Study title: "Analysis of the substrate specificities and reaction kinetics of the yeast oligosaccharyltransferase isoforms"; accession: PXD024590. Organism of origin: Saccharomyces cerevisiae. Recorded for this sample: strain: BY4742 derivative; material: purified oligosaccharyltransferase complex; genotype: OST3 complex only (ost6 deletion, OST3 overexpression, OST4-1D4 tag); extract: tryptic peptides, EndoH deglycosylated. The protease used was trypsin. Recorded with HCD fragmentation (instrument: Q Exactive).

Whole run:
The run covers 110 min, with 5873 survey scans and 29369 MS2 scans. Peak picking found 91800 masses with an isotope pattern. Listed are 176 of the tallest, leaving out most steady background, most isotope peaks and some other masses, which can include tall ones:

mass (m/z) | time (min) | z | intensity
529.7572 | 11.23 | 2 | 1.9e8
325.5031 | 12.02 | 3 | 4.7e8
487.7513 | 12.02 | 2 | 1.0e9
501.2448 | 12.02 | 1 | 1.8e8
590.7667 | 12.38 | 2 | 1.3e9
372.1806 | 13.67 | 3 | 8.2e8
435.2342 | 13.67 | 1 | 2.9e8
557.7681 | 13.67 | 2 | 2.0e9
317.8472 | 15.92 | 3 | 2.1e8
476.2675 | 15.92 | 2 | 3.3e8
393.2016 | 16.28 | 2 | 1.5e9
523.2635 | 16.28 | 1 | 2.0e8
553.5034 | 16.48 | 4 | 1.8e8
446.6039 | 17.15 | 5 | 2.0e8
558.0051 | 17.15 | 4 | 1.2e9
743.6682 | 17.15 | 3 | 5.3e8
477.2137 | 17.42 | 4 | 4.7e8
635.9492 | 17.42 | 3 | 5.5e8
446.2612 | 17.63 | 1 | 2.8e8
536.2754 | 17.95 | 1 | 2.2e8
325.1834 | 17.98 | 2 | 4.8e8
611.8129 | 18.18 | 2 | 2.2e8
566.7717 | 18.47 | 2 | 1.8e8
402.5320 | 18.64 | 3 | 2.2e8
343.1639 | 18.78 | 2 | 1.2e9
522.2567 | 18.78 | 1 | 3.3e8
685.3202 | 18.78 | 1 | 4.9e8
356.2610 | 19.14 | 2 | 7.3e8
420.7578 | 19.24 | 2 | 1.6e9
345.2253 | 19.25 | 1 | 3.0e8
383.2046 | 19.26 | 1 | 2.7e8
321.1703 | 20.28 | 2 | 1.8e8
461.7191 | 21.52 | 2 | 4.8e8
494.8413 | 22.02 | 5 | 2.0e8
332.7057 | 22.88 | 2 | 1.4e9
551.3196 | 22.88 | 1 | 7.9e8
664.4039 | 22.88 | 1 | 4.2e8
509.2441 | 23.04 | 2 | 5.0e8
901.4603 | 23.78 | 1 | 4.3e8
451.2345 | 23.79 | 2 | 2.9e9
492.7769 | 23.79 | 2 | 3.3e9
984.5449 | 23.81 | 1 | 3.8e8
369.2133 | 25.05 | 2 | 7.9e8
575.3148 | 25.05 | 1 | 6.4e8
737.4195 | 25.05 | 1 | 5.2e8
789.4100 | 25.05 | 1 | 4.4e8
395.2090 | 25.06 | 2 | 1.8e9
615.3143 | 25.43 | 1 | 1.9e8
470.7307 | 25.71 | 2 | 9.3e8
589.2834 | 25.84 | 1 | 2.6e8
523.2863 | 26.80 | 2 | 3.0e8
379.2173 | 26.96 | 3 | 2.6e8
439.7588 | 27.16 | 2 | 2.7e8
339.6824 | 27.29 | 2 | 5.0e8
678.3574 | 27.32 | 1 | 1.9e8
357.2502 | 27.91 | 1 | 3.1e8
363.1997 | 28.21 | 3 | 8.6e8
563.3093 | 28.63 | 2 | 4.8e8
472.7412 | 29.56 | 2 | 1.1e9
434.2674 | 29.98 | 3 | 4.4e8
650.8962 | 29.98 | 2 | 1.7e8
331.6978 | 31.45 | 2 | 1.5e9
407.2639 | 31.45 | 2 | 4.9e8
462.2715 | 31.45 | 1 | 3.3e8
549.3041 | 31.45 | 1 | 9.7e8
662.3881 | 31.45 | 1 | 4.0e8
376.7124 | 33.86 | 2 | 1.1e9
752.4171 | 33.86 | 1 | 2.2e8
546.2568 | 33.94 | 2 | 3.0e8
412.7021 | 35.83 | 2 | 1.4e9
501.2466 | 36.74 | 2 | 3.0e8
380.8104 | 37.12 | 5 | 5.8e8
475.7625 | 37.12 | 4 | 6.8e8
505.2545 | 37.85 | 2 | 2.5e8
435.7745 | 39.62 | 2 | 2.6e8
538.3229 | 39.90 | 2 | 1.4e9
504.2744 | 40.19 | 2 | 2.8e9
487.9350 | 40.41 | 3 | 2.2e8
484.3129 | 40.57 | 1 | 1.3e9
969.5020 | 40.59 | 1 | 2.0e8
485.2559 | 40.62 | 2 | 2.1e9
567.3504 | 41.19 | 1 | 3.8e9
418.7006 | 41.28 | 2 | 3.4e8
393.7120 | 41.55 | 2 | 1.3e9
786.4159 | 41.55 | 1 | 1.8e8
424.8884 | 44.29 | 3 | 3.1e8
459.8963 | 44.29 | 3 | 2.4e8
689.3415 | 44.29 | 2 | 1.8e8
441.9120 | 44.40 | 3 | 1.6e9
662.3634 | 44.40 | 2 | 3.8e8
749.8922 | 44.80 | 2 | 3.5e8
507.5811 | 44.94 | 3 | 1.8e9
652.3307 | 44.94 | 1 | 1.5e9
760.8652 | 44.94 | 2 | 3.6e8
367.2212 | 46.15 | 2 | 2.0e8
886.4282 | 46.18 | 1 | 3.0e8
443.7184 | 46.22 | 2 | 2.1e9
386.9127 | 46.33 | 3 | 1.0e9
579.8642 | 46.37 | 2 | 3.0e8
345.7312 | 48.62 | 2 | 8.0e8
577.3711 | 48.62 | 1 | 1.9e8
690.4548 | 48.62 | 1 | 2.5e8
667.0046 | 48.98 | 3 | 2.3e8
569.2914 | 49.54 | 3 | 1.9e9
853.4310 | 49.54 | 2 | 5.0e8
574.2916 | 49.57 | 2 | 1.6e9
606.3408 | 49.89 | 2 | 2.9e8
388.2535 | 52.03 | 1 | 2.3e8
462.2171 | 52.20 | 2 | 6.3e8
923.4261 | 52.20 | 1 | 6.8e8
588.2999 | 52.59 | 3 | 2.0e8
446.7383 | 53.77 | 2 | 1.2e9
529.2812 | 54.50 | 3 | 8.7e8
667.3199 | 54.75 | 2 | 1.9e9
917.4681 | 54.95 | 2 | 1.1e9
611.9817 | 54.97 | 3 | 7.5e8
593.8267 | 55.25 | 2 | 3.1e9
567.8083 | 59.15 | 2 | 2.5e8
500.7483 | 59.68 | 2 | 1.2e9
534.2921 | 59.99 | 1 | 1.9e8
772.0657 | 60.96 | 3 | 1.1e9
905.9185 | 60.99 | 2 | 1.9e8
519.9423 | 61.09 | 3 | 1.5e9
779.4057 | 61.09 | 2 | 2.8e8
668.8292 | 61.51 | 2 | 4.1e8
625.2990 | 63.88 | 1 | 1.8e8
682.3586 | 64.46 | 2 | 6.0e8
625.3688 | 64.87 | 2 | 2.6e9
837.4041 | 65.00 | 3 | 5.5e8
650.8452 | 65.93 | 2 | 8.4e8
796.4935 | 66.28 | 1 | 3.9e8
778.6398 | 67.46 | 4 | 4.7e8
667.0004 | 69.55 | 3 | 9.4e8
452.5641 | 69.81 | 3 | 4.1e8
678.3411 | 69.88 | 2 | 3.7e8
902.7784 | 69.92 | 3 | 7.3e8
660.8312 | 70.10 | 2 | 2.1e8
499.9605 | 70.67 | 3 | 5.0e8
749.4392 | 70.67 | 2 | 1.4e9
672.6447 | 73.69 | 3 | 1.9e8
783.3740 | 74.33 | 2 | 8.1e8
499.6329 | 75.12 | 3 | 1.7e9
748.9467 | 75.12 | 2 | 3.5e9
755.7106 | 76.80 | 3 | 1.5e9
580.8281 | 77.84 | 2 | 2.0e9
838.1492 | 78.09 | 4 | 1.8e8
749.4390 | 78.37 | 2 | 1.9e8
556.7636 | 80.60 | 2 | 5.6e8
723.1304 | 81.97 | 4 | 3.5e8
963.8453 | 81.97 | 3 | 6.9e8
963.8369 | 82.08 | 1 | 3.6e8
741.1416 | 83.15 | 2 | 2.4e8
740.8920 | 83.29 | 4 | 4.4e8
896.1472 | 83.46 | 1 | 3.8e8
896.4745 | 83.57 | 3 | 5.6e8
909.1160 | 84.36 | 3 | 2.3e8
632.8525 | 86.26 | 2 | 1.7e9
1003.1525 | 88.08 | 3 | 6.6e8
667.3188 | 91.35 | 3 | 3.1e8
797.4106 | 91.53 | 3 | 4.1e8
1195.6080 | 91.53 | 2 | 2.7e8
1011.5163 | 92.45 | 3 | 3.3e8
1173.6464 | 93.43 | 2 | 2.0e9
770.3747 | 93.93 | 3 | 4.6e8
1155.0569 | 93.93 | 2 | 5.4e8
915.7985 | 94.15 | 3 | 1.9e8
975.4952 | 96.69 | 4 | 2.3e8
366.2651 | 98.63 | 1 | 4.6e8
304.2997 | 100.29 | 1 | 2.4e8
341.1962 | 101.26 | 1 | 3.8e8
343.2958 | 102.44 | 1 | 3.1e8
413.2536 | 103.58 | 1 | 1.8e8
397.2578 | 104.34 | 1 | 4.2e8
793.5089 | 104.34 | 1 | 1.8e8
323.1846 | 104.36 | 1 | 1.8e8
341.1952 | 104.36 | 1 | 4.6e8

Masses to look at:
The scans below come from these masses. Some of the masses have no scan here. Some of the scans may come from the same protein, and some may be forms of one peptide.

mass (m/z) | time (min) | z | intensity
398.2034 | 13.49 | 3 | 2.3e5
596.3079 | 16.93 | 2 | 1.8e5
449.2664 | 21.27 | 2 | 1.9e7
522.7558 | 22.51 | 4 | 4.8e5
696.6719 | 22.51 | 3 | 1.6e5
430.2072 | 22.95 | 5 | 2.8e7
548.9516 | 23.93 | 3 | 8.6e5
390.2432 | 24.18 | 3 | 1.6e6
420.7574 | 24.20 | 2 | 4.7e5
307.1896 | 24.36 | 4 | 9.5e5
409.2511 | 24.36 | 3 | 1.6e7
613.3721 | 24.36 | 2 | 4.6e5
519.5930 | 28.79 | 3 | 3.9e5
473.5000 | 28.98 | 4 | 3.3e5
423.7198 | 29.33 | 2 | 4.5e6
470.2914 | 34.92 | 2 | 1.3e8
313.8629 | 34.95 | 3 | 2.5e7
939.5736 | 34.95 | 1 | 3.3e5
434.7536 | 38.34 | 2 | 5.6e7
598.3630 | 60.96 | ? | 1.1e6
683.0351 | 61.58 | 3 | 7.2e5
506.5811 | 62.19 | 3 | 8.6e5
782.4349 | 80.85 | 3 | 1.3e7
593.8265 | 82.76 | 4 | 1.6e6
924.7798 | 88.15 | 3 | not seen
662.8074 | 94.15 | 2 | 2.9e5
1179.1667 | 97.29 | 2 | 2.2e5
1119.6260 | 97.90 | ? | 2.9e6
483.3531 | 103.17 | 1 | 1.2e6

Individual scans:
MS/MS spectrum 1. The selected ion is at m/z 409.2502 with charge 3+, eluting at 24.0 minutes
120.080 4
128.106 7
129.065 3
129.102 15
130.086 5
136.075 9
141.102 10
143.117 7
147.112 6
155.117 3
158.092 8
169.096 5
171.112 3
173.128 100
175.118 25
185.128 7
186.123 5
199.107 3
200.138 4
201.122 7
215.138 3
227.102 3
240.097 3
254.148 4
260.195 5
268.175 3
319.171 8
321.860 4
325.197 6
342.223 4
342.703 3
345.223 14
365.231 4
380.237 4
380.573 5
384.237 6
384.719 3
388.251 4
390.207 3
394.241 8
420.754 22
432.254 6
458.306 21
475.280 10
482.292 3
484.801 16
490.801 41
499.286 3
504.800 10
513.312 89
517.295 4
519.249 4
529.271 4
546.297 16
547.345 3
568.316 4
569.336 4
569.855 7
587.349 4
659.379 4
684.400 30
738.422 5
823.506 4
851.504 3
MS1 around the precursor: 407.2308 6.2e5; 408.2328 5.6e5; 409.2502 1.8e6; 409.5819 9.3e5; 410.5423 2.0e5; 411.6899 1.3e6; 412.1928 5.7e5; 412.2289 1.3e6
Peak assignments:
ion	m/z
y1	175.118
y3	345.223
y4	458.306
y5	587.349
y6	684.400
y6++	342.703
y7++	420.754
y8++	513.312
y9++	569.855
y9+++	380.237
b2	201.122
b6++	384.719
y1-NH3	158.092
y5-H2O	569.336
y8-NH3++	504.800
b7-H2O++	432.254
a2	173.128
internal LG-CO	143.117
internal LG	171.112
internal PE-CO	199.107
internal PE	227.102
internal K[+57.0215]R	342.223
internal K[+57.0215]RPE	568.316
Proposed peptide: SIK[+57.0215]RPELGLR [90%]
Protein: Dolichyl-diphosphooligosaccharide--protein glycosyltransferase subunit STT3 (STT3, P39007)

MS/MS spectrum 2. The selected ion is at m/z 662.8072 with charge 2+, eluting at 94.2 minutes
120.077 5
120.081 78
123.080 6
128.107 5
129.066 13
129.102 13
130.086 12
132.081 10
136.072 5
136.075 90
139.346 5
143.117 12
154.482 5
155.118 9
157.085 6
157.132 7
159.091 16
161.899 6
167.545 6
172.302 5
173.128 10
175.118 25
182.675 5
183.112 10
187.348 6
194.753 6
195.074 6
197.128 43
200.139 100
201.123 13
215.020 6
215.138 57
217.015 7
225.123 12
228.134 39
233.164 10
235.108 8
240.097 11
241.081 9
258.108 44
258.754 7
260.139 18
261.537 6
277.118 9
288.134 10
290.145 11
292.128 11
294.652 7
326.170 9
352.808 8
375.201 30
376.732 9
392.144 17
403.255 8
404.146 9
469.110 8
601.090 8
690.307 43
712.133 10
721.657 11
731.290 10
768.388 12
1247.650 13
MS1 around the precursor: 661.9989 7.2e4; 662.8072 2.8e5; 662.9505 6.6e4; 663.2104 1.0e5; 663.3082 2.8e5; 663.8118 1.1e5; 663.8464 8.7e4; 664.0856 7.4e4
Peak assignments: -
Proposed peptide: unassigned

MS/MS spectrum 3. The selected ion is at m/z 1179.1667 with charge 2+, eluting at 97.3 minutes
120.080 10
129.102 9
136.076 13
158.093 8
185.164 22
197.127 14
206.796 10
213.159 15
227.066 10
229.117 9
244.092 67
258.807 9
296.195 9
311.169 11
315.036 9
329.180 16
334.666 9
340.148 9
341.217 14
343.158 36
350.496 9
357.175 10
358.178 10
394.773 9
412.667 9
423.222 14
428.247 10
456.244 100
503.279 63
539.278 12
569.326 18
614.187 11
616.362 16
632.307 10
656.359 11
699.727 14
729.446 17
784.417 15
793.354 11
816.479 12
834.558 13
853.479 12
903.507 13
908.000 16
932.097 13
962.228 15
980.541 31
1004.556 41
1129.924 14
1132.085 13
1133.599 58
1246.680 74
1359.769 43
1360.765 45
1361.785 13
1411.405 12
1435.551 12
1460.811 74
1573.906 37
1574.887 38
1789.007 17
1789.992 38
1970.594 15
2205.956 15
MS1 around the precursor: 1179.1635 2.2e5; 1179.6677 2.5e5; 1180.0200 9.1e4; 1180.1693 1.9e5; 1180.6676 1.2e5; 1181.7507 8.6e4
Peak assignments:
ion	m/z
y4	503.279
y5	616.362
y6	729.446
y7	816.479
y8	903.507
y9	1004.556
y10	1133.599
y11	1246.680
y12	1359.769
y13	1460.811
y14	1573.906
y16	1789.007
b2	213.159
b3	341.217
b4	456.244
b5	569.326
b6	656.359
b7	784.417
y1-H2O	129.102
b9-H2O	980.541
a2	185.164
a4	428.247
internal DI	229.117
internal QD	244.092
internal ISQ-H2O	311.169
internal ISQ	329.180
internal VQD	343.158
internal QDI	357.175
y12 isotope	1360.765
Proposed peptide: IVQDISQLTLLETSSLINELK [99%]
Protein: Large ribosomal subunit protein bL12m (MNP1, P53163)

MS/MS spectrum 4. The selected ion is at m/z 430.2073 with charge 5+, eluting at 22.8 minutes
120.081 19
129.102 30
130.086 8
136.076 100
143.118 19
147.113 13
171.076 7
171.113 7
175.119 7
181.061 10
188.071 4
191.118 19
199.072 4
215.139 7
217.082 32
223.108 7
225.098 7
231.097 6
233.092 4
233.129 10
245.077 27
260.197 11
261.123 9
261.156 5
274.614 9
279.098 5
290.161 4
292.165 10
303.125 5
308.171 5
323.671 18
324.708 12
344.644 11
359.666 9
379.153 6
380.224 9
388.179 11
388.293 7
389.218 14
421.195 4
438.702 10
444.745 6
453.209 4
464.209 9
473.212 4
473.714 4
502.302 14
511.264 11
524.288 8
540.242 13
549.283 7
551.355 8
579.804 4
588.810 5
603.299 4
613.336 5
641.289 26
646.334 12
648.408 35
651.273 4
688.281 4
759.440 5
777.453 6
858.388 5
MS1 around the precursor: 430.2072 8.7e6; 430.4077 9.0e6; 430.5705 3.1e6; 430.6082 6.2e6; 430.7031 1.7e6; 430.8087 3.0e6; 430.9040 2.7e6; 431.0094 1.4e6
Peak assignments: -
Proposed peptide: none found

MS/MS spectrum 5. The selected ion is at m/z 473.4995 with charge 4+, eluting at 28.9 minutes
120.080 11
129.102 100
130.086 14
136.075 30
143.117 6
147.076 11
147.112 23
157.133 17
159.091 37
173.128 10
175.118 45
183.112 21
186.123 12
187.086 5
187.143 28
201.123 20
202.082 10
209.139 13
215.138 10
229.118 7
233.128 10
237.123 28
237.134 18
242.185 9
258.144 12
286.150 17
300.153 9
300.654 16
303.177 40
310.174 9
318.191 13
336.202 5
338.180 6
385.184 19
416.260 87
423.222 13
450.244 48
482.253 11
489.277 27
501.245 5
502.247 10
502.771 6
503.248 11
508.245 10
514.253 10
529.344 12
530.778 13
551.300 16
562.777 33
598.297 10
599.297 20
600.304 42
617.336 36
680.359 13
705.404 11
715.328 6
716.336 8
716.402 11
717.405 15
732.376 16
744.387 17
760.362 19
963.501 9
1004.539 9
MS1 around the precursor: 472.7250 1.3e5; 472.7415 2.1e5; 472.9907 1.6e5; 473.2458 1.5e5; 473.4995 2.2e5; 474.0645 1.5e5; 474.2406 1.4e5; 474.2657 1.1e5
Peak assignments:
ion	m/z
y1	175.118
y2	303.177
y3	416.260
y4	529.344
b2	242.185
b8++	508.245
y2-NH3	286.150
imm. Y	136.075
Proposed peptide: LKEETHYNATSSIIQR with an M+1 precursor [90%]
Protein: Endoplasmic reticulum junction formation protein lunapark (LNP1, P38878)

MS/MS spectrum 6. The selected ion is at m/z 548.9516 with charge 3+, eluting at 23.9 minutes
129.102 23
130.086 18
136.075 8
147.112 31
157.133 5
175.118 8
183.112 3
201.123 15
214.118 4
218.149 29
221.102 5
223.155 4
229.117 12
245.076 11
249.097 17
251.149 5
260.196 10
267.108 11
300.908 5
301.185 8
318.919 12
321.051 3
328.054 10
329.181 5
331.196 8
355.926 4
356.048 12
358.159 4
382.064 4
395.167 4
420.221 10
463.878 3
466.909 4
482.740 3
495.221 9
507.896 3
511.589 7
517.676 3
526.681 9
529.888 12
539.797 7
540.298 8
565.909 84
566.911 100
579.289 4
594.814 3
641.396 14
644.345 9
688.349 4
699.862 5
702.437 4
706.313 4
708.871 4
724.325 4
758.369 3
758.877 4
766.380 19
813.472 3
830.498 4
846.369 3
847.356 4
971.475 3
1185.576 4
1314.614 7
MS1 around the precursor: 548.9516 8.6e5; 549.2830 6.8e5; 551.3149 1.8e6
Peak assignments:
ion	m/z
y1	147.112
y2	218.149
y10++	594.814
y11++	644.345
y12++	708.871
y13++	766.380
b2	229.117
b3	358.159
b10	1185.576
y1-H2O	129.102
y1-NH3	130.086
y3-H2O	329.181
y12-H2O++	699.862
a2	201.123
Proposed peptide: IDEVKEREDAIEAK [98%]
Protein: Endoplasmic reticulum junction formation protein lunapark (LNP1, P38878)
Further peaks fit a co-eluting peptide: EHQSELIIK (2+), giving y2 260.196, b2 267.108, b3 395.167, y6 702.437, b6 724.325, y7 830.498

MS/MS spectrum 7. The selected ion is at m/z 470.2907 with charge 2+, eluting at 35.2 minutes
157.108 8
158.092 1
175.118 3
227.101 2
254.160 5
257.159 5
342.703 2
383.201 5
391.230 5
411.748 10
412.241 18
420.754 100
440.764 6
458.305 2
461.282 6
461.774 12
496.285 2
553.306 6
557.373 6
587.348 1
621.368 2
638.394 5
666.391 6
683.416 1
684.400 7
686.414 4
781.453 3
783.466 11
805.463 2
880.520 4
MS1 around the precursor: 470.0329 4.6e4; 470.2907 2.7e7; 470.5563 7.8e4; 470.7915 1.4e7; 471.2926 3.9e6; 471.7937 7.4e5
Peak assignments:
ion	m/z
y5	557.373
y6	686.414
y7	783.466
b2	254.160
b3	383.201
b4	496.285
b5	553.306
b6	666.391
b7++	411.748
y2-NH3	257.159
b7-NH3	805.463
a6	638.394
prec-H2O++	461.282
prec-NH3++	461.774
Proposed peptide: RPELGLRV [99%]
Protein: Dolichyl-diphosphooligosaccharide--protein glycosyltransferase subunit STT3 (STT3, P39007)

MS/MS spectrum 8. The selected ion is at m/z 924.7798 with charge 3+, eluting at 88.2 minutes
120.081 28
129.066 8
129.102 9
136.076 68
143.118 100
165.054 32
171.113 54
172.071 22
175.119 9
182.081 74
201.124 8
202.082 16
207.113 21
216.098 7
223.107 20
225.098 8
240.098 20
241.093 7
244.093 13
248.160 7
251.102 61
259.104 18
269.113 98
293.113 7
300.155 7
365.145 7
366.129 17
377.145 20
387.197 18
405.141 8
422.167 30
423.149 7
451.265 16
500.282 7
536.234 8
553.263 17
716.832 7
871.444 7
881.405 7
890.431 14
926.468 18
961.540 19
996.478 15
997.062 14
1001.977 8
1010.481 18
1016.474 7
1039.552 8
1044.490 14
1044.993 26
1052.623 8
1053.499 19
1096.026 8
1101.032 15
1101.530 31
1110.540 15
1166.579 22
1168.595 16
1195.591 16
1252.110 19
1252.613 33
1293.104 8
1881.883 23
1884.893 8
Peak assignments:
ion	m/z
y1	182.081
y2	269.113
y5	553.263
y8	890.431
b2	171.113
b3	300.155
b8	926.468
b9	1039.552
b10	1168.595
b16	1881.883
b18++	1053.499
b20++	1166.579
b22++	1252.110
y2-H2O	251.102
y3-H2O	365.145
y3-NH3	366.129
y4-H2O	422.167
y4-NH3	423.149
y5-NH3	536.234
b18-H2O++	1044.490
b19-H2O++	1101.032
b19-NH3++	1101.530
a2	143.118
internal GN	172.071
internal SL	201.124
internal NS	202.082
internal QD-CO	216.098
internal HS	225.098
internal GNS-H2O	241.093
internal QD	244.093
internal GNS	259.104
internal IHSL	451.265
imm. Y	136.076
b18-H2O++ isotope	1044.993
b22++ isotope	1252.613
Proposed peptide: GLEQDINRLENENENIHSLIGNSY with an M+1 precursor [80%]
Protein: Protein NNF2 (NNF2, P53253), if the peptide is right

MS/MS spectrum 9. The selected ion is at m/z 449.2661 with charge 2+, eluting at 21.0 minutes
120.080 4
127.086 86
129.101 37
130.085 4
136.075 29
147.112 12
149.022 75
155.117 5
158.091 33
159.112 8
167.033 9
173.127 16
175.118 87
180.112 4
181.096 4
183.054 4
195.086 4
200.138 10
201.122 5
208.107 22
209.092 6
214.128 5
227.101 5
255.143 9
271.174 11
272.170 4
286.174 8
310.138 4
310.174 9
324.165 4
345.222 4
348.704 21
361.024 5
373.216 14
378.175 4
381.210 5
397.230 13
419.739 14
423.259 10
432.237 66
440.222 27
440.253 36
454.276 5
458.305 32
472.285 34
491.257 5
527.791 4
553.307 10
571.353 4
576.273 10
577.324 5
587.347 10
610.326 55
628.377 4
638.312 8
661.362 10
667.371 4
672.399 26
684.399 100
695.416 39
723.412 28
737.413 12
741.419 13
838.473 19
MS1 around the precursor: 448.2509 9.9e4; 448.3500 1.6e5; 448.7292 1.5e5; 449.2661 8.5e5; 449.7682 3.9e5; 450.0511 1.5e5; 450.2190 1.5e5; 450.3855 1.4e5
Compared with scan 1, the neutral mass is about 328.21 Da lighter. Recurring here: scan 1's y1, y3, y4, y5 and y6.
Peak assignments:
ion	m/z
y1	175.118
y3	345.222
y4	458.305
y5	587.347
y6	684.399
b1	214.128
b3	440.222
b4	553.307
b5	610.326
b6	723.412
y1-NH3	158.091
y2-NH3	271.174
y6-NH3	667.371
a6	695.416
Proposed peptide: [+57.0215]-RPELGLR [85%]
Protein: Dolichyl-diphosphooligosaccharide--protein glycosyltransferase subunit STT3 (STT3, P39007)

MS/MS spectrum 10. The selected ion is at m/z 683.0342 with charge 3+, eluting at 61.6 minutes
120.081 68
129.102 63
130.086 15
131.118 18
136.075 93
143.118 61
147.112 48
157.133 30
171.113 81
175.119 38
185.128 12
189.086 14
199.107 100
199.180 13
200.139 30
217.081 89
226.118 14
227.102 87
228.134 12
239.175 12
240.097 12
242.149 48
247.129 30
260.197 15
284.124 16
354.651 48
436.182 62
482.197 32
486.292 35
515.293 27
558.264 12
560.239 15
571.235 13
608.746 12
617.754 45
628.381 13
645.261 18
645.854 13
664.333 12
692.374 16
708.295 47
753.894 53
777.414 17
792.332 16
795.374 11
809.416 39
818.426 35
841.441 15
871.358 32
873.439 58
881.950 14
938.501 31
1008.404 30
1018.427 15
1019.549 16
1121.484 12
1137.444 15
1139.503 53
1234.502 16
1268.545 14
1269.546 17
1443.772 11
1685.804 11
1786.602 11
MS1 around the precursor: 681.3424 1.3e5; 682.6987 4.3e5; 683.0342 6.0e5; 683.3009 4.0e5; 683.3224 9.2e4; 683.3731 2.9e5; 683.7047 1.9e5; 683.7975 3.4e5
Peak assignments:
ion	m/z
y1	147.112
y2	260.197
y5	664.333
y6	777.414
y8	1019.549
y11++	645.854
y13++	753.894
y15++	881.950
y16++	938.501
b2	171.113
y1-H2O	129.102
y1-NH3	130.086
y14-NH3++	809.416
y15-NH3++	873.439
a2	143.118
Proposed peptide: VALQQSETAVNKLEM[+15.9949]QLK with an M+1 precursor [98%]
Protein: Protein NNF2 (NNF2, P53253)

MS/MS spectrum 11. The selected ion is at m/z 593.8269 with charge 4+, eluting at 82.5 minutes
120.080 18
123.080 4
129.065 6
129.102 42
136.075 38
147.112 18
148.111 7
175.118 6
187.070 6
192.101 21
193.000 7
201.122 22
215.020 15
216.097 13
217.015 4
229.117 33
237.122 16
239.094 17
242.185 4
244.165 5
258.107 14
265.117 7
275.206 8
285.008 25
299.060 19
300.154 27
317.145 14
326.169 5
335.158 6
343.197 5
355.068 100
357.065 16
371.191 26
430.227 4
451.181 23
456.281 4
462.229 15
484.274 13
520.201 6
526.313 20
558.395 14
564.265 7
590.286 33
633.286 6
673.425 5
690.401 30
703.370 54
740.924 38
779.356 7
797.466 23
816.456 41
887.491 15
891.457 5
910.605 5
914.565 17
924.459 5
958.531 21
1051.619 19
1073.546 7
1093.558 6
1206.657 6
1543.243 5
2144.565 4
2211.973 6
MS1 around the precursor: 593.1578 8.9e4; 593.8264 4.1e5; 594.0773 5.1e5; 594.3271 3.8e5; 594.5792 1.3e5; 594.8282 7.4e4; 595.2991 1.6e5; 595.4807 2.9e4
Peak assignments:
ion	m/z
y1	147.112
y2	275.206
y5	558.395
y6	673.425
y8	914.565
y9	1051.619
y9++	526.313
y12++	690.401
y13++	740.924
y14++	797.466
b2	265.117
b4	451.181
b5	564.265
b7	779.356
y1-H2O	129.102
b6-H2O	633.286
a2	237.122
internal ADL	300.154
internal TSQ	317.145
internal QIT	343.197
internal SQIT	430.227
imm. Y	136.075
Proposed peptide: YTADLSQITSQIHQLDVALKK [99%]
Protein: Endoplasmic reticulum junction formation protein lunapark (LNP1, P38878)

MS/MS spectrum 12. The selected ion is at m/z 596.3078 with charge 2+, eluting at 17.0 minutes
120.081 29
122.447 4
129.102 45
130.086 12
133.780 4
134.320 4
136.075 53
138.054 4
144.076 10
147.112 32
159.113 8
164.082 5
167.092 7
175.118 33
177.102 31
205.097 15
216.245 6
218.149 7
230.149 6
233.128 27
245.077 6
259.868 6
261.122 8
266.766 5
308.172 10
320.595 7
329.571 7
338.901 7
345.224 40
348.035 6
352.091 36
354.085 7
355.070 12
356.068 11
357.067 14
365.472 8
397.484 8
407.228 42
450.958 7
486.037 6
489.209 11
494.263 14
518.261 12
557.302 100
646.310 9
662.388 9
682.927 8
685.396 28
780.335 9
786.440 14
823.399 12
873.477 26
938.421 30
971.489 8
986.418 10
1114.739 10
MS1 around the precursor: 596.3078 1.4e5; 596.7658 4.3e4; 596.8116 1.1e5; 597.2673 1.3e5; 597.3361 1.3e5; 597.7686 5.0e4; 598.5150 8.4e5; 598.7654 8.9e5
Peak assignments:
ion	m/z
y1	175.118
y3	345.224
y5	557.302
y6	685.396
y7	786.440
y8	873.477
y9++	494.263
b2	205.097
b5-H2O	489.209
a2	177.102
imm. F	120.081
Proposed peptide: GFNSTKPDVAR [99%]
Protein: Protein NNF2 (NNF2, P53253)

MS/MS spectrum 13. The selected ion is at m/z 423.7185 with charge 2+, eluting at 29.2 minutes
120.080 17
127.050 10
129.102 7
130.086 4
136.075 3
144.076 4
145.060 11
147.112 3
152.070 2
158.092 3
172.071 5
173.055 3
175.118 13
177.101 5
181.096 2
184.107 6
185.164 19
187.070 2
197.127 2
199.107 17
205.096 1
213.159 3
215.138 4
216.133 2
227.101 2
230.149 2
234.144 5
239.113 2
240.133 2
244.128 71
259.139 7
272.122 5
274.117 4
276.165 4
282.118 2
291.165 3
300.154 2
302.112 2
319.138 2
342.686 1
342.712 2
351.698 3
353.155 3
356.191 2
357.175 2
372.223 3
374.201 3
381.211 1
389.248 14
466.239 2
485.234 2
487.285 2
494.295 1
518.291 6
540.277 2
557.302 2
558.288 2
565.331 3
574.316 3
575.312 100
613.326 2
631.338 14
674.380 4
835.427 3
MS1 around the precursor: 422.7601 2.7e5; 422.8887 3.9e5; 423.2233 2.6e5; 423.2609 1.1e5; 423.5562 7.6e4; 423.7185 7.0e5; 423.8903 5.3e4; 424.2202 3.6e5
Peak assignments:
ion	m/z
y1	175.118
y2	276.165
y3	389.248
y4	518.291
y5	575.312
y6	674.380
b1	173.055
b2	272.122
y1-NH3	158.092
y2-NH3	259.139
y3-NH3	372.223
y5-H2O	557.302
y5-NH3	558.288
a1	145.060
a2	244.128
internal GE	187.070
internal LT-H2O	197.127
internal LT	215.138
internal GEL	300.154
Proposed peptide: [+57.0215]-DVGELTR [65%]; D[+57.0215]VGELTR [25%]
The peaks do not settle the modification site.
Protein: Dolichyl-diphosphooligosaccharide--protein glycosyltransferase subunit STT3 (STT3, P39007)

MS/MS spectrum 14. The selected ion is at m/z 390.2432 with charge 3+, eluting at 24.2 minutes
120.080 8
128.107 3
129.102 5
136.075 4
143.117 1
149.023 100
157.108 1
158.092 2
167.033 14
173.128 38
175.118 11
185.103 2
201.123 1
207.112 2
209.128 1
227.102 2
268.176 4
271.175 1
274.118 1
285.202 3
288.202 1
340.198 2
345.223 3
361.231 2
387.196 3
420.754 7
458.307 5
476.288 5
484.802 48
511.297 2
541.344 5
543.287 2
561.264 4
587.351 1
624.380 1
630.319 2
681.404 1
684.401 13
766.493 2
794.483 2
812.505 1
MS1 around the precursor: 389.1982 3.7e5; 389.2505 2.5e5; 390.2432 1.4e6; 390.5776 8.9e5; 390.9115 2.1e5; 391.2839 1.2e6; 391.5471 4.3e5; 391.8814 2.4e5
Relative to scan 1, this peptide measures about 57.02 Da lighter. Recurring here: scan 1's b2, y1, y3, y4, y5, y6 and y7++. Moved by the same mass, divided by the ion's charge: scan 1's y8++ to 484.802, y9++ to 541.344, y9+++ to 361.231.
Peak assignments:
ion	m/z
y1	175.118
y2	288.202
y3	345.223
y4	458.307
y5	587.351
y6	684.401
y7++	420.754
y8++	484.802
y9++	541.344
y9+++	361.231
b2	201.123
y1-H2O	157.108
y1-NH3	158.092
y2-NH3	271.175
y8-NH3++	476.288
a2	173.128
internal PE	227.102
internal KR	285.202
internal KRPE	511.297
Proposed peptide: SIKRPELGLR [99%]
Protein: Dolichyl-diphosphooligosaccharide--protein glycosyltransferase subunit STT3 (STT3, P39007)

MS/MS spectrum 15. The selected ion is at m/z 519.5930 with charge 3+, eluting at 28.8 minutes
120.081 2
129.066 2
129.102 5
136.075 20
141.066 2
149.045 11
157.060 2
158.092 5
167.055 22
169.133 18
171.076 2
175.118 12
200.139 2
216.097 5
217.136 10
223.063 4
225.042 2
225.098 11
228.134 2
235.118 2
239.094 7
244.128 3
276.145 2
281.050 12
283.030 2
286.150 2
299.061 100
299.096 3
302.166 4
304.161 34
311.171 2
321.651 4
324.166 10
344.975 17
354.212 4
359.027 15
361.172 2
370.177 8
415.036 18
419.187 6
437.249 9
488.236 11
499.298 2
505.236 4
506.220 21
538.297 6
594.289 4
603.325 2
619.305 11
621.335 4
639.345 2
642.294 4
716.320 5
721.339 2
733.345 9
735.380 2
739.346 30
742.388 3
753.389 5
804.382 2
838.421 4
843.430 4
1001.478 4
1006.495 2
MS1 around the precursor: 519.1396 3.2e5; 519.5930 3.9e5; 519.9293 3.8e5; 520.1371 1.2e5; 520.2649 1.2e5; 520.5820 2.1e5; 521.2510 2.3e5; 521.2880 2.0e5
Peak assignments:
ion	m/z
y1	175.118
y2	304.161
y3	419.187
y4	506.220
y5	619.305
y6	733.345
y7	804.382
b2	225.098
b3	324.166
b4	437.249
b5	538.297
b6	639.345
b7	753.389
y1-NH3	158.092
y2-H2O	286.150
y6-NH3	716.320
b6-H2O	621.335
b6-H2O++	311.171
b7-H2O	735.380
Proposed peptide: HSVLTTNANLSDER [99%]
Protein: Protein NNF2 (NNF2, P53253)

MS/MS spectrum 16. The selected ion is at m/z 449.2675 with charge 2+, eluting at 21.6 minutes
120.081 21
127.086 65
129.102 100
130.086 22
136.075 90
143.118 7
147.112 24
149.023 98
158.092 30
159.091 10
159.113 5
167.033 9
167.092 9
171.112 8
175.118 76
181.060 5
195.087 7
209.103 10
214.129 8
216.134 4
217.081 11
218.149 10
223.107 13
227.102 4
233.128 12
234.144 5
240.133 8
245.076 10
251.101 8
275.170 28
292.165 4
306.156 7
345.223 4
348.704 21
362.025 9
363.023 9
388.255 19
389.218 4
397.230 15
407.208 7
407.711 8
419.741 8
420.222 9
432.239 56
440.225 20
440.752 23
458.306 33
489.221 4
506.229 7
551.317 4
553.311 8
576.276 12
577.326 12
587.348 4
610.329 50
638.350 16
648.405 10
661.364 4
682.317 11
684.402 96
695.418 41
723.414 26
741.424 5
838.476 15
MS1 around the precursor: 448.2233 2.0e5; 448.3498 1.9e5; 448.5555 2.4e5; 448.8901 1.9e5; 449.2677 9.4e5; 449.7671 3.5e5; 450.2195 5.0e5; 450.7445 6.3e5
The same precursor as scan 9. Shared peaks include scan 9's b4, b5, b6, y1, y3, y4, y5 and y6.
Peak assignments:
ion	m/z
y1	175.118
y3	345.223
y4	458.306
y5	587.348
y6	684.402
b1	214.129
b3	440.225
b4	553.311
b5	610.329
b6	723.414
y1-NH3	158.092
a6	695.418
prec-NH3++	440.752
Proposed peptide: [+57.0215]-RPELGLR [80%]
Protein: Dolichyl-diphosphooligosaccharide--protein glycosyltransferase subunit STT3 (STT3, P39007), if the peptide is right

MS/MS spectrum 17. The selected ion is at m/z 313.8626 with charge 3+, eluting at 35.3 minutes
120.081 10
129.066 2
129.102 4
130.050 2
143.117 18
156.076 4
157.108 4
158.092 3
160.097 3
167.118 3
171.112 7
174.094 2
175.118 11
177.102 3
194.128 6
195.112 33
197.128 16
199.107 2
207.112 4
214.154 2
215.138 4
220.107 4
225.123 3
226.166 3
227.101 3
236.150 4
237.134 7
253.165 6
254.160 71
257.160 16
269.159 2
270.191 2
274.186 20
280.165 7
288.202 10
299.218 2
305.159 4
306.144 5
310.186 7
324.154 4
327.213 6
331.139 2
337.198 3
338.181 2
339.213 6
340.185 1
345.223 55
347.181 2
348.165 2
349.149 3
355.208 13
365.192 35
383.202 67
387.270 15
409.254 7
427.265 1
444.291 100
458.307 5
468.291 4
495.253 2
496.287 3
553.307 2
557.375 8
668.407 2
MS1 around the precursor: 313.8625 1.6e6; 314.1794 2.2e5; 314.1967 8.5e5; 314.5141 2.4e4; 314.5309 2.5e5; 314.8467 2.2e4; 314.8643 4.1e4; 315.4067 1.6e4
Same neutral mass as scan 7, at another charge and at about the same time. Shared peaks include scan 7's b2, b3, b4, b5 and y5.
Peak assignments:
ion	m/z
y2	274.186
y3	387.270
y4	444.291
y5	557.375
b2	254.160
b3	383.202
b4	496.287
b5	553.307
y2-NH3	257.160
y4-NH3	427.265
y6-H2O	668.407
b2-H2O	236.150
b2-NH3	237.134
b3-H2O	365.192
a2	226.166
a3	355.208
a4	468.291
internal LG-CO	143.117
internal LG	171.112
internal PE-CO	199.107
internal PE	227.101
internal LR	270.191
internal GLR	327.213
internal PEL	340.185
Proposed peptide: RPELGLRV [99%]
Protein: Dolichyl-diphosphooligosaccharide--protein glycosyltransferase subunit STT3 (STT3, P39007)

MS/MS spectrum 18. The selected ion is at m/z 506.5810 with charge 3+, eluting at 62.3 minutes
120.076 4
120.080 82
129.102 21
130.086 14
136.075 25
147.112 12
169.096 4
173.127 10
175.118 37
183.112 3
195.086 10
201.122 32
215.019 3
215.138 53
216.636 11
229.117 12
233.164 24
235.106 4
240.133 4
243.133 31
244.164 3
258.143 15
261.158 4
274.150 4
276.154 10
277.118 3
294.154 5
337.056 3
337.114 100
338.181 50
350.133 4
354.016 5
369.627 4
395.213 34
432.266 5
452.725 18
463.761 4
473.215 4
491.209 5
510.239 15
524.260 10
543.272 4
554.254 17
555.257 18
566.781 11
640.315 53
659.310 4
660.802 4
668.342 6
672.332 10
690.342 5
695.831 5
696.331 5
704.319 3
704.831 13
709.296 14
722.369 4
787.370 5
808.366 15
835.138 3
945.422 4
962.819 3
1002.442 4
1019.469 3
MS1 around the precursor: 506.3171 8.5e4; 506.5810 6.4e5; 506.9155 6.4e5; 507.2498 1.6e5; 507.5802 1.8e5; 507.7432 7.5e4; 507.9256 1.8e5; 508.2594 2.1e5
Peak assignments: -
Proposed peptide: unidentified

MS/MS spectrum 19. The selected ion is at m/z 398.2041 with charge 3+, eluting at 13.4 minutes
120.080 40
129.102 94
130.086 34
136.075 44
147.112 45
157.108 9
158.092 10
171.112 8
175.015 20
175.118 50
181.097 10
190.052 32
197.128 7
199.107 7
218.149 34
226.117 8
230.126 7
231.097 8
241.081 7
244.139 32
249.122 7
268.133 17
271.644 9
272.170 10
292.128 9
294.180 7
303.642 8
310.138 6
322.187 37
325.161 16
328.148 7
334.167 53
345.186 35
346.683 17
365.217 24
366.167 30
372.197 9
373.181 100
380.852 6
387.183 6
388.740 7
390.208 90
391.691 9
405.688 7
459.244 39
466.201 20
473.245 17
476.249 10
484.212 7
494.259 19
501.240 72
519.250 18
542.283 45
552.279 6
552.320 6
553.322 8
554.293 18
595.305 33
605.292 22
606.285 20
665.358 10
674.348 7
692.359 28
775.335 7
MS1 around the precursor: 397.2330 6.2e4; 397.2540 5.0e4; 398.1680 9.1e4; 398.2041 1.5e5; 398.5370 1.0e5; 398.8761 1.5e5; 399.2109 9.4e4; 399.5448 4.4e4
Peak assignments:
ion	m/z
y1	147.112
y2	218.149
y3	365.217
y4	494.259
y5	595.305
y6	692.359
y6++	346.683
b2	244.139
b3	373.181
b4	501.240
y1-H2O	129.102
y1-NH3	130.086
y4-H2O	476.249
y6-H2O	674.348
b4-NH3	484.212
b7-H2O++	405.688
a3	345.186
a4	473.245
internal PTE-H2O	310.138
internal PTE	328.148
imm. F	120.080
Proposed peptide: RSEQPTEFAK [99%]
Protein: Protein NNF2 (NNF2, P53253)

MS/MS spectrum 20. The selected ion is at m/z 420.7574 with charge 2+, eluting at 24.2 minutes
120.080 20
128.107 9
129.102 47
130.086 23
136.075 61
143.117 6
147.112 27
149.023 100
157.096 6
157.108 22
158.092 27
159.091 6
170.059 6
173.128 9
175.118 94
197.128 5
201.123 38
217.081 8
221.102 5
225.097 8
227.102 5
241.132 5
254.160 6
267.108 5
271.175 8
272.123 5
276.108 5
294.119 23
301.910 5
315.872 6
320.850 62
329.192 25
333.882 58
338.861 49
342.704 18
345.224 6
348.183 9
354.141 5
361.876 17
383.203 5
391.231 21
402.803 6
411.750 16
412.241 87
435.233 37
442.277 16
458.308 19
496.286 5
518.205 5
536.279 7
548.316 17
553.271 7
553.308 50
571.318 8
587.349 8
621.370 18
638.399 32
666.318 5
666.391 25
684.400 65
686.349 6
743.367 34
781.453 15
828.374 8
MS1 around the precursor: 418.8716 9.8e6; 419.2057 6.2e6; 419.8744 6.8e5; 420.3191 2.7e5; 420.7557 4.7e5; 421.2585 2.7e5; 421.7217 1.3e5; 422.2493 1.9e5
Relative to scan 9, this peptide measures about 57.02 Da lighter. Shared peaks include that scan's y1, y3, y4, y5 and y6. Moved by the same mass: scan 9's b3 to 383.203, b4 to 496.286, b5 to 553.308, b6 to 666.391.
Peak assignments:
ion	m/z
y1	175.118
y3	345.224
y4	458.308
y5	587.349
y6	684.400
y6++	342.704
b2	254.160
b3	383.203
b4	496.286
b5	553.308
b6	666.391
y1-H2O	157.108
y1-NH3	158.092
y2-NH3	271.175
b5-NH3	536.279
a6	638.399
prec-H2O++	411.750
prec-NH3++	412.241
Proposed peptide: RPELGLR [99%]
Protein: Dolichyl-diphosphooligosaccharide--protein glycosyltransferase subunit STT3 (STT3, P39007)

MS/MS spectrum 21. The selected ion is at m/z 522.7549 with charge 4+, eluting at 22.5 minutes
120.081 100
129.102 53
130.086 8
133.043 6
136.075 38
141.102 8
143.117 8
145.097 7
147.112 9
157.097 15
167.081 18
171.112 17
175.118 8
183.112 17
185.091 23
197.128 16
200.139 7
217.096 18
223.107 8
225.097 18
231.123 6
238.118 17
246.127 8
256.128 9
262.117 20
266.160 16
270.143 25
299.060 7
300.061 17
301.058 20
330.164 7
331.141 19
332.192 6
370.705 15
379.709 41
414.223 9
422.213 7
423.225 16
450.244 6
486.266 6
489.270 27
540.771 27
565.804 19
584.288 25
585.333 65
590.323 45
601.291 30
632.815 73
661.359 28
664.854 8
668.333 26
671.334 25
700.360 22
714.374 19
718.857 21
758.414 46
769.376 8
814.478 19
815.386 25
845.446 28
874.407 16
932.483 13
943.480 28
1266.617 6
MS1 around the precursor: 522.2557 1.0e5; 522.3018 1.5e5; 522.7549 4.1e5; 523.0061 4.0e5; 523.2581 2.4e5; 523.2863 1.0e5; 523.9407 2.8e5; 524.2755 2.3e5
Peak assignments:
ion	m/z
y3	330.164
y4	486.266
y5	585.333
y6	700.360
y7	815.386
y8	943.480
y9++	540.771
y10++	584.288
y11++	632.815
y11+++	422.213
y12++	668.333
y13++	718.857
y14++	769.376
b2	262.117
b3-H2O	331.141
internal APS-H2O	238.118
internal APS	256.128
internal TAP	270.143
internal PSHK	450.244
imm. F	120.081
Proposed peptide: FNSTTTTAPSHKDDVRPVD [99%]
Protein: Large ribosomal subunit protein bL12m (MNP1, P53163)

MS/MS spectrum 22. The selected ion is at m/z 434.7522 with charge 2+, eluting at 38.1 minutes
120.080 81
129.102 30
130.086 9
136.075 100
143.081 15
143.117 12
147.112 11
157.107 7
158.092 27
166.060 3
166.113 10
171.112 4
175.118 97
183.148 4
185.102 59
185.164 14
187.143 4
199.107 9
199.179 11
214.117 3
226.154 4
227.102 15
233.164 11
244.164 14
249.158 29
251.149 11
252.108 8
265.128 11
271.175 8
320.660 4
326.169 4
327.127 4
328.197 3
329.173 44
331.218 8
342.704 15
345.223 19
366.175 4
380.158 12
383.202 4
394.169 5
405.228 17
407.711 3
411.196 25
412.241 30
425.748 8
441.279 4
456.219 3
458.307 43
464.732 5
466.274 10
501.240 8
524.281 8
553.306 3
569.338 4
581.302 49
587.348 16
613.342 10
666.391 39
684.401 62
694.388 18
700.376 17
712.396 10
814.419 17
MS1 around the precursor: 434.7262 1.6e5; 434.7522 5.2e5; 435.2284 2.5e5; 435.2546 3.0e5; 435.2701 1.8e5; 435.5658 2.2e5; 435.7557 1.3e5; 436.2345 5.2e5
Compared with scan 20, the neutral mass is about 27.99 Da heavier. Shared peaks include that scan's y1, y3, y4, y5, y6 and y6++. Moved by the same mass: that scan's b3 to 411.196, b4 to 524.281, b5 to 581.302, b6 to 694.388.
Peak assignments:
ion	m/z
y1	175.118
y3	345.223
y4	458.307
y5	587.348
y6	684.401
y6++	342.704
b1	185.102
b3	411.196
b4	524.281
b5	581.302
b6	694.388
y1-NH3	158.092
y2-NH3	271.175
y3-NH3	328.197
y4-NH3	441.279
y5-H2O	569.338
y6-H2O	666.391
b2-NH3	265.128
b3-NH3	394.169
a1	157.107
a3	383.202
a5	553.306
prec-H2O++	425.748
internal LG-CO	143.117
internal LG	171.112
internal PE-CO	199.107
internal PE	227.102
Proposed peptide: [+27.9949]-RPELGLR [90%]
Protein: Dolichyl-diphosphooligosaccharide--protein glycosyltransferase subunit STT3 (STT3, P39007)

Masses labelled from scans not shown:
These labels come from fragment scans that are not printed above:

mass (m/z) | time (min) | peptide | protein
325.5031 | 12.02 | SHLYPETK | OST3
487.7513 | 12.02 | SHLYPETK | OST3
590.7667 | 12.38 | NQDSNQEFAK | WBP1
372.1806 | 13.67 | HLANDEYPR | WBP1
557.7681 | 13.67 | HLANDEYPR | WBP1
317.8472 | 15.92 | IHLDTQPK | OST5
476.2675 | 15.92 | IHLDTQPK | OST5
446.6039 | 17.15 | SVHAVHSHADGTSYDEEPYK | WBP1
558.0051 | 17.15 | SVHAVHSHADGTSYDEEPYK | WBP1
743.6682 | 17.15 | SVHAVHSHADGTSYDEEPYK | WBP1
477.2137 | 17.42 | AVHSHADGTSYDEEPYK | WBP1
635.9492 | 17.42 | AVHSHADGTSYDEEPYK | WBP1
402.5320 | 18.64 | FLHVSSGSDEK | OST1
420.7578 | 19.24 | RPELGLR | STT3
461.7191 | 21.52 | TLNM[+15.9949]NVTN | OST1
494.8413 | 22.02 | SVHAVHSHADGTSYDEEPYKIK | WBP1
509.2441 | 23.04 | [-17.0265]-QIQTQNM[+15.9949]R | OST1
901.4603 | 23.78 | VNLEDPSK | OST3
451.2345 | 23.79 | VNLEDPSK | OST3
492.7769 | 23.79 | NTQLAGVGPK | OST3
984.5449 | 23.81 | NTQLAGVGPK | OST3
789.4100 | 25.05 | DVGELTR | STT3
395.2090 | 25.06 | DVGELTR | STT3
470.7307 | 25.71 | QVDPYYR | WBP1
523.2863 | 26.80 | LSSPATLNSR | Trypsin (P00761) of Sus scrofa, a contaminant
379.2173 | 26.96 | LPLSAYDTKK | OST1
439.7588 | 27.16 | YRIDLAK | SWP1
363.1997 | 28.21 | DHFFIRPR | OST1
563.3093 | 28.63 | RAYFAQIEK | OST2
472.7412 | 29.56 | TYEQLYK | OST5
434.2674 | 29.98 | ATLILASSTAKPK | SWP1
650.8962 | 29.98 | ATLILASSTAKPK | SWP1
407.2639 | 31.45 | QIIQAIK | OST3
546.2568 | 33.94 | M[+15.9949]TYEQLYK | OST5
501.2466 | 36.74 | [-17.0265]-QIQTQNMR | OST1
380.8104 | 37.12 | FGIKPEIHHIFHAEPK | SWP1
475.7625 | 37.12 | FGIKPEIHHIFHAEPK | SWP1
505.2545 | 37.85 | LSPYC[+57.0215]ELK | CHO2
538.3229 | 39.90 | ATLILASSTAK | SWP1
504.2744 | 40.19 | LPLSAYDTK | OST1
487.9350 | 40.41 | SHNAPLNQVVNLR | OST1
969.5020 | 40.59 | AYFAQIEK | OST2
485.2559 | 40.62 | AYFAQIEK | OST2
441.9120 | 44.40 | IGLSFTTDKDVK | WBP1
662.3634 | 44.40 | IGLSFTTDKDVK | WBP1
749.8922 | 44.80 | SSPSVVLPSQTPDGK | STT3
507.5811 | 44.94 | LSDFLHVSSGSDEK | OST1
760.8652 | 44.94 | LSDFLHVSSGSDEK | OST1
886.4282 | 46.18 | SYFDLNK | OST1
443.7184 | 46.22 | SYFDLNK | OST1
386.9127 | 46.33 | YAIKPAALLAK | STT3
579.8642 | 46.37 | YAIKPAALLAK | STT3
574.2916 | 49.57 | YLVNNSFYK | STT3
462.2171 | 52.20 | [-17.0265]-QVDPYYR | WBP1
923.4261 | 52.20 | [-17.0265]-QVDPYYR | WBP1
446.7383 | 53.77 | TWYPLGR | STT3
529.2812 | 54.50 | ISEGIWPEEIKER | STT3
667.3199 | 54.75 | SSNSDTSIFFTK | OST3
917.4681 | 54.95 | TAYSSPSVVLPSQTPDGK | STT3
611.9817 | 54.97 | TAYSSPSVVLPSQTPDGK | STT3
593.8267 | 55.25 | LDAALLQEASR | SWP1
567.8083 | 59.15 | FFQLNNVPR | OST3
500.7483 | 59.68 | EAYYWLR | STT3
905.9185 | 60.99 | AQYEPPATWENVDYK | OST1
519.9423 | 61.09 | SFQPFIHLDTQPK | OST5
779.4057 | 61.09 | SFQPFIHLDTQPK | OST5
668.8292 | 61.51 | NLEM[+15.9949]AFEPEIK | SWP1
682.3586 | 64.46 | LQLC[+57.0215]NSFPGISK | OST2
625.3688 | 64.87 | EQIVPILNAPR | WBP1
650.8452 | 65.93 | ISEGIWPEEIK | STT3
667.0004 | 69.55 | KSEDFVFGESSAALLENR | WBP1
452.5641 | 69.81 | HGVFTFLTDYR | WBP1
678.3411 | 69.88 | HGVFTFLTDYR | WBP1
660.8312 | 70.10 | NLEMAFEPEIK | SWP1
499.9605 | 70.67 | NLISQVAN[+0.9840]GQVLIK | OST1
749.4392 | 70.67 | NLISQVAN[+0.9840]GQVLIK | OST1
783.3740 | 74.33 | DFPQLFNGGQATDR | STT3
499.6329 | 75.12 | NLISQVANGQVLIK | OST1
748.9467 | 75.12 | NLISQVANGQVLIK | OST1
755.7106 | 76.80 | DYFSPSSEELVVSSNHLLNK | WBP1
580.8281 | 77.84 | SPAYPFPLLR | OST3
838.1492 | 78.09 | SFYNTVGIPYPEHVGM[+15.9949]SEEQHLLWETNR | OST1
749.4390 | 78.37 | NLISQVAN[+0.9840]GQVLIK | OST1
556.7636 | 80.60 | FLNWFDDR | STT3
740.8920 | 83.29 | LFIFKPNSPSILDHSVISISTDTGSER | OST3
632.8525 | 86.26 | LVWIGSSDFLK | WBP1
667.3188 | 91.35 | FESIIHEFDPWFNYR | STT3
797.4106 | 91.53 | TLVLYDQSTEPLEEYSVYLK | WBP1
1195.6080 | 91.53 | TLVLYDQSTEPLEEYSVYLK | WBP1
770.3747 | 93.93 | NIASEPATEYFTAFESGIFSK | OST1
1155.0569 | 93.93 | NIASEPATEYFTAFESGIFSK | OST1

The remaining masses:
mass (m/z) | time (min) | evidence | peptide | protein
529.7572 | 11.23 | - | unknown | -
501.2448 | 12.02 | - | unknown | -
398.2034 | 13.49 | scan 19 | RSEQPTEFAK | NNF2
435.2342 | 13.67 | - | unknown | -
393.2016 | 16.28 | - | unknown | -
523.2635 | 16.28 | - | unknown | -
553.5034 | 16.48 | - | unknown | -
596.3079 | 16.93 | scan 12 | GFNSTKPDVAR | NNF2
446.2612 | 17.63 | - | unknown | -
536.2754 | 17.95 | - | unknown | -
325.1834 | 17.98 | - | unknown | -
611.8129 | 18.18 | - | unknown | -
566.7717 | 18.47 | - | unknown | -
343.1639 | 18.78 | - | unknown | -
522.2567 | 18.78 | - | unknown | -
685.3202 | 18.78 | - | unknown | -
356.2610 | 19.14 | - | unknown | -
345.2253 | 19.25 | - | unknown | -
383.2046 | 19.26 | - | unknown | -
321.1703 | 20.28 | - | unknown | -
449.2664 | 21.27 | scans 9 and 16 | [+57.0215]-RPELGLR | STT3
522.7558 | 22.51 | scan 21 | FNSTTTTAPSHKDDVRPVD | MNP1
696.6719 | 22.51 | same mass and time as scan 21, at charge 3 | FNSTTTTAPSHKDDVRPVD | MNP1
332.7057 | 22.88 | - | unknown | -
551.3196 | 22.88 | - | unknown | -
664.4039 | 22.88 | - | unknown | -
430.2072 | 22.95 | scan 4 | unknown | -
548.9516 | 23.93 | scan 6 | IDEVKEREDAIEAK | LNP1
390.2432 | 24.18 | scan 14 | SIKRPELGLR | STT3
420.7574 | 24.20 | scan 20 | RPELGLR | STT3
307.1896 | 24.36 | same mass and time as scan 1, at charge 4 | SIK[+57.0215]RPELGLR | STT3
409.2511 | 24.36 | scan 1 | SIK[+57.0215]RPELGLR | STT3
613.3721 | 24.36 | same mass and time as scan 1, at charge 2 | SIK[+57.0215]RPELGLR | STT3
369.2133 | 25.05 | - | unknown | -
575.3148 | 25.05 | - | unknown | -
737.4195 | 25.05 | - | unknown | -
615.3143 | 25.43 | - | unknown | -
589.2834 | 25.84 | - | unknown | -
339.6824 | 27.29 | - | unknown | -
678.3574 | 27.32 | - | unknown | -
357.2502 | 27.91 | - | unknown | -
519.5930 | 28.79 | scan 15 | HSVLTTNANLSDER | NNF2
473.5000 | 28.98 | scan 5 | LKEETHYNATSSIIQR with an M+1 precursor | LNP1
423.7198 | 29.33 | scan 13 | [+57.0215]-DVGELTR (site uncertain) | STT3
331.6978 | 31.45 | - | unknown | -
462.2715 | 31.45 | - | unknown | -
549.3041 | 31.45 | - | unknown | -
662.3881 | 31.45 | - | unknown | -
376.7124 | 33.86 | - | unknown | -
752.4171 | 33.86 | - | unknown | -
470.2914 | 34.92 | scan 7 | RPELGLRV | STT3
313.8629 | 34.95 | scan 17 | RPELGLRV | STT3
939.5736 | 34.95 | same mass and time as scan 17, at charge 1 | RPELGLRV | STT3
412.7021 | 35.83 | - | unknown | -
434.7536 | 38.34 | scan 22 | [+27.9949]-RPELGLR | STT3
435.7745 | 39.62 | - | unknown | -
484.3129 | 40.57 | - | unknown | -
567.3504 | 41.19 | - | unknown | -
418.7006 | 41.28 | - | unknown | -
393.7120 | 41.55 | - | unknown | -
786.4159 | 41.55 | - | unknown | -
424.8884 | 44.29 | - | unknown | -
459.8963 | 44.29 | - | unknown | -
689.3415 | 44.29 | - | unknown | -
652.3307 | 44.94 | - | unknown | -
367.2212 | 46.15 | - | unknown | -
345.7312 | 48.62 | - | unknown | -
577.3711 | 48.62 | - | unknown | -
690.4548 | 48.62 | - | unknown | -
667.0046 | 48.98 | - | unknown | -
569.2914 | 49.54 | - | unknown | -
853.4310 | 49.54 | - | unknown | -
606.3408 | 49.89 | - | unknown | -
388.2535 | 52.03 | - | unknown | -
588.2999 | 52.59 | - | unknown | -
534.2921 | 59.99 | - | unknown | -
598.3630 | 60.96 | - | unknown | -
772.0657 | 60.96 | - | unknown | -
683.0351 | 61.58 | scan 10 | VALQQSETAVNKLEM[+15.9949]QLK with an M+1 precursor | NNF2
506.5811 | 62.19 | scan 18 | unknown | -
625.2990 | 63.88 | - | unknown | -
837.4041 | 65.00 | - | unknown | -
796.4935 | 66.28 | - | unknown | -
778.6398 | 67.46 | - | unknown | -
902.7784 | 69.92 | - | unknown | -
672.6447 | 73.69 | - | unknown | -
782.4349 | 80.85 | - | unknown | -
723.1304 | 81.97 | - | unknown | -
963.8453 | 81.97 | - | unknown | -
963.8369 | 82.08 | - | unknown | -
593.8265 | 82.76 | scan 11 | YTADLSQITSQIHQLDVALKK | LNP1
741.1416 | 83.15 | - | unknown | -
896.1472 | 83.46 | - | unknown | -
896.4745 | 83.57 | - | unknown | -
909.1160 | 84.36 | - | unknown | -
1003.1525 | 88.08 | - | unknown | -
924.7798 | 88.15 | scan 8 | GLEQDINRLENENENIHSLIGNSY with an M+1 precursor (uncertain) | NNF2, if the peptide is right
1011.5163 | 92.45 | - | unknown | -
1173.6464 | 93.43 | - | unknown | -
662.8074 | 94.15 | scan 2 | unknown | -
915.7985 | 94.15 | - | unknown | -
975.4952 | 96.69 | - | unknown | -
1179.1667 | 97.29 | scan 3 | IVQDISQLTLLETSSLINELK | MNP1
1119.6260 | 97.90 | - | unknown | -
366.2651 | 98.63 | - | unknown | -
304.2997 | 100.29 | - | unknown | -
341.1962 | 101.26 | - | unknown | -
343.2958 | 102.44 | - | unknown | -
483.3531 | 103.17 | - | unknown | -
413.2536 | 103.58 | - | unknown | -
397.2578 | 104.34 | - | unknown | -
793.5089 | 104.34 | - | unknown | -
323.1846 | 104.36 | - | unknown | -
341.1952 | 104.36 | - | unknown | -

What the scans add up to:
- Scans 1, 7, 9, 13, 14, 17, 20 and 22: 4 peptides of Dolichyl-diphosphooligosaccharide--protein glycosyltransferase subunit STT3 (STT3, P39007). These scans cover residues 694-700 and 708-718 of its 718 residues. Scan 16 may belong here too.
- Scans 3 and 21: 2 peptides of Large ribosomal subunit protein bL12m (MNP1, P53163). These scans cover residues 33-51 and 57-77 of its 194 residues.
- Scans 5, 6 and 11: 3 peptides of Endoplasmic reticulum junction formation protein lunapark (LNP1, P38878). These scans cover residues 22-42, 127-142 and 251-264 of its 278 residues.
- Scans 10, 12, 15 and 19: 4 peptides of Protein NNF2 (NNF2, P53253). These scans cover residues 22-31, 279-289, 721-734 and 781-798 of its 936 residues. Scan 8 may belong here too.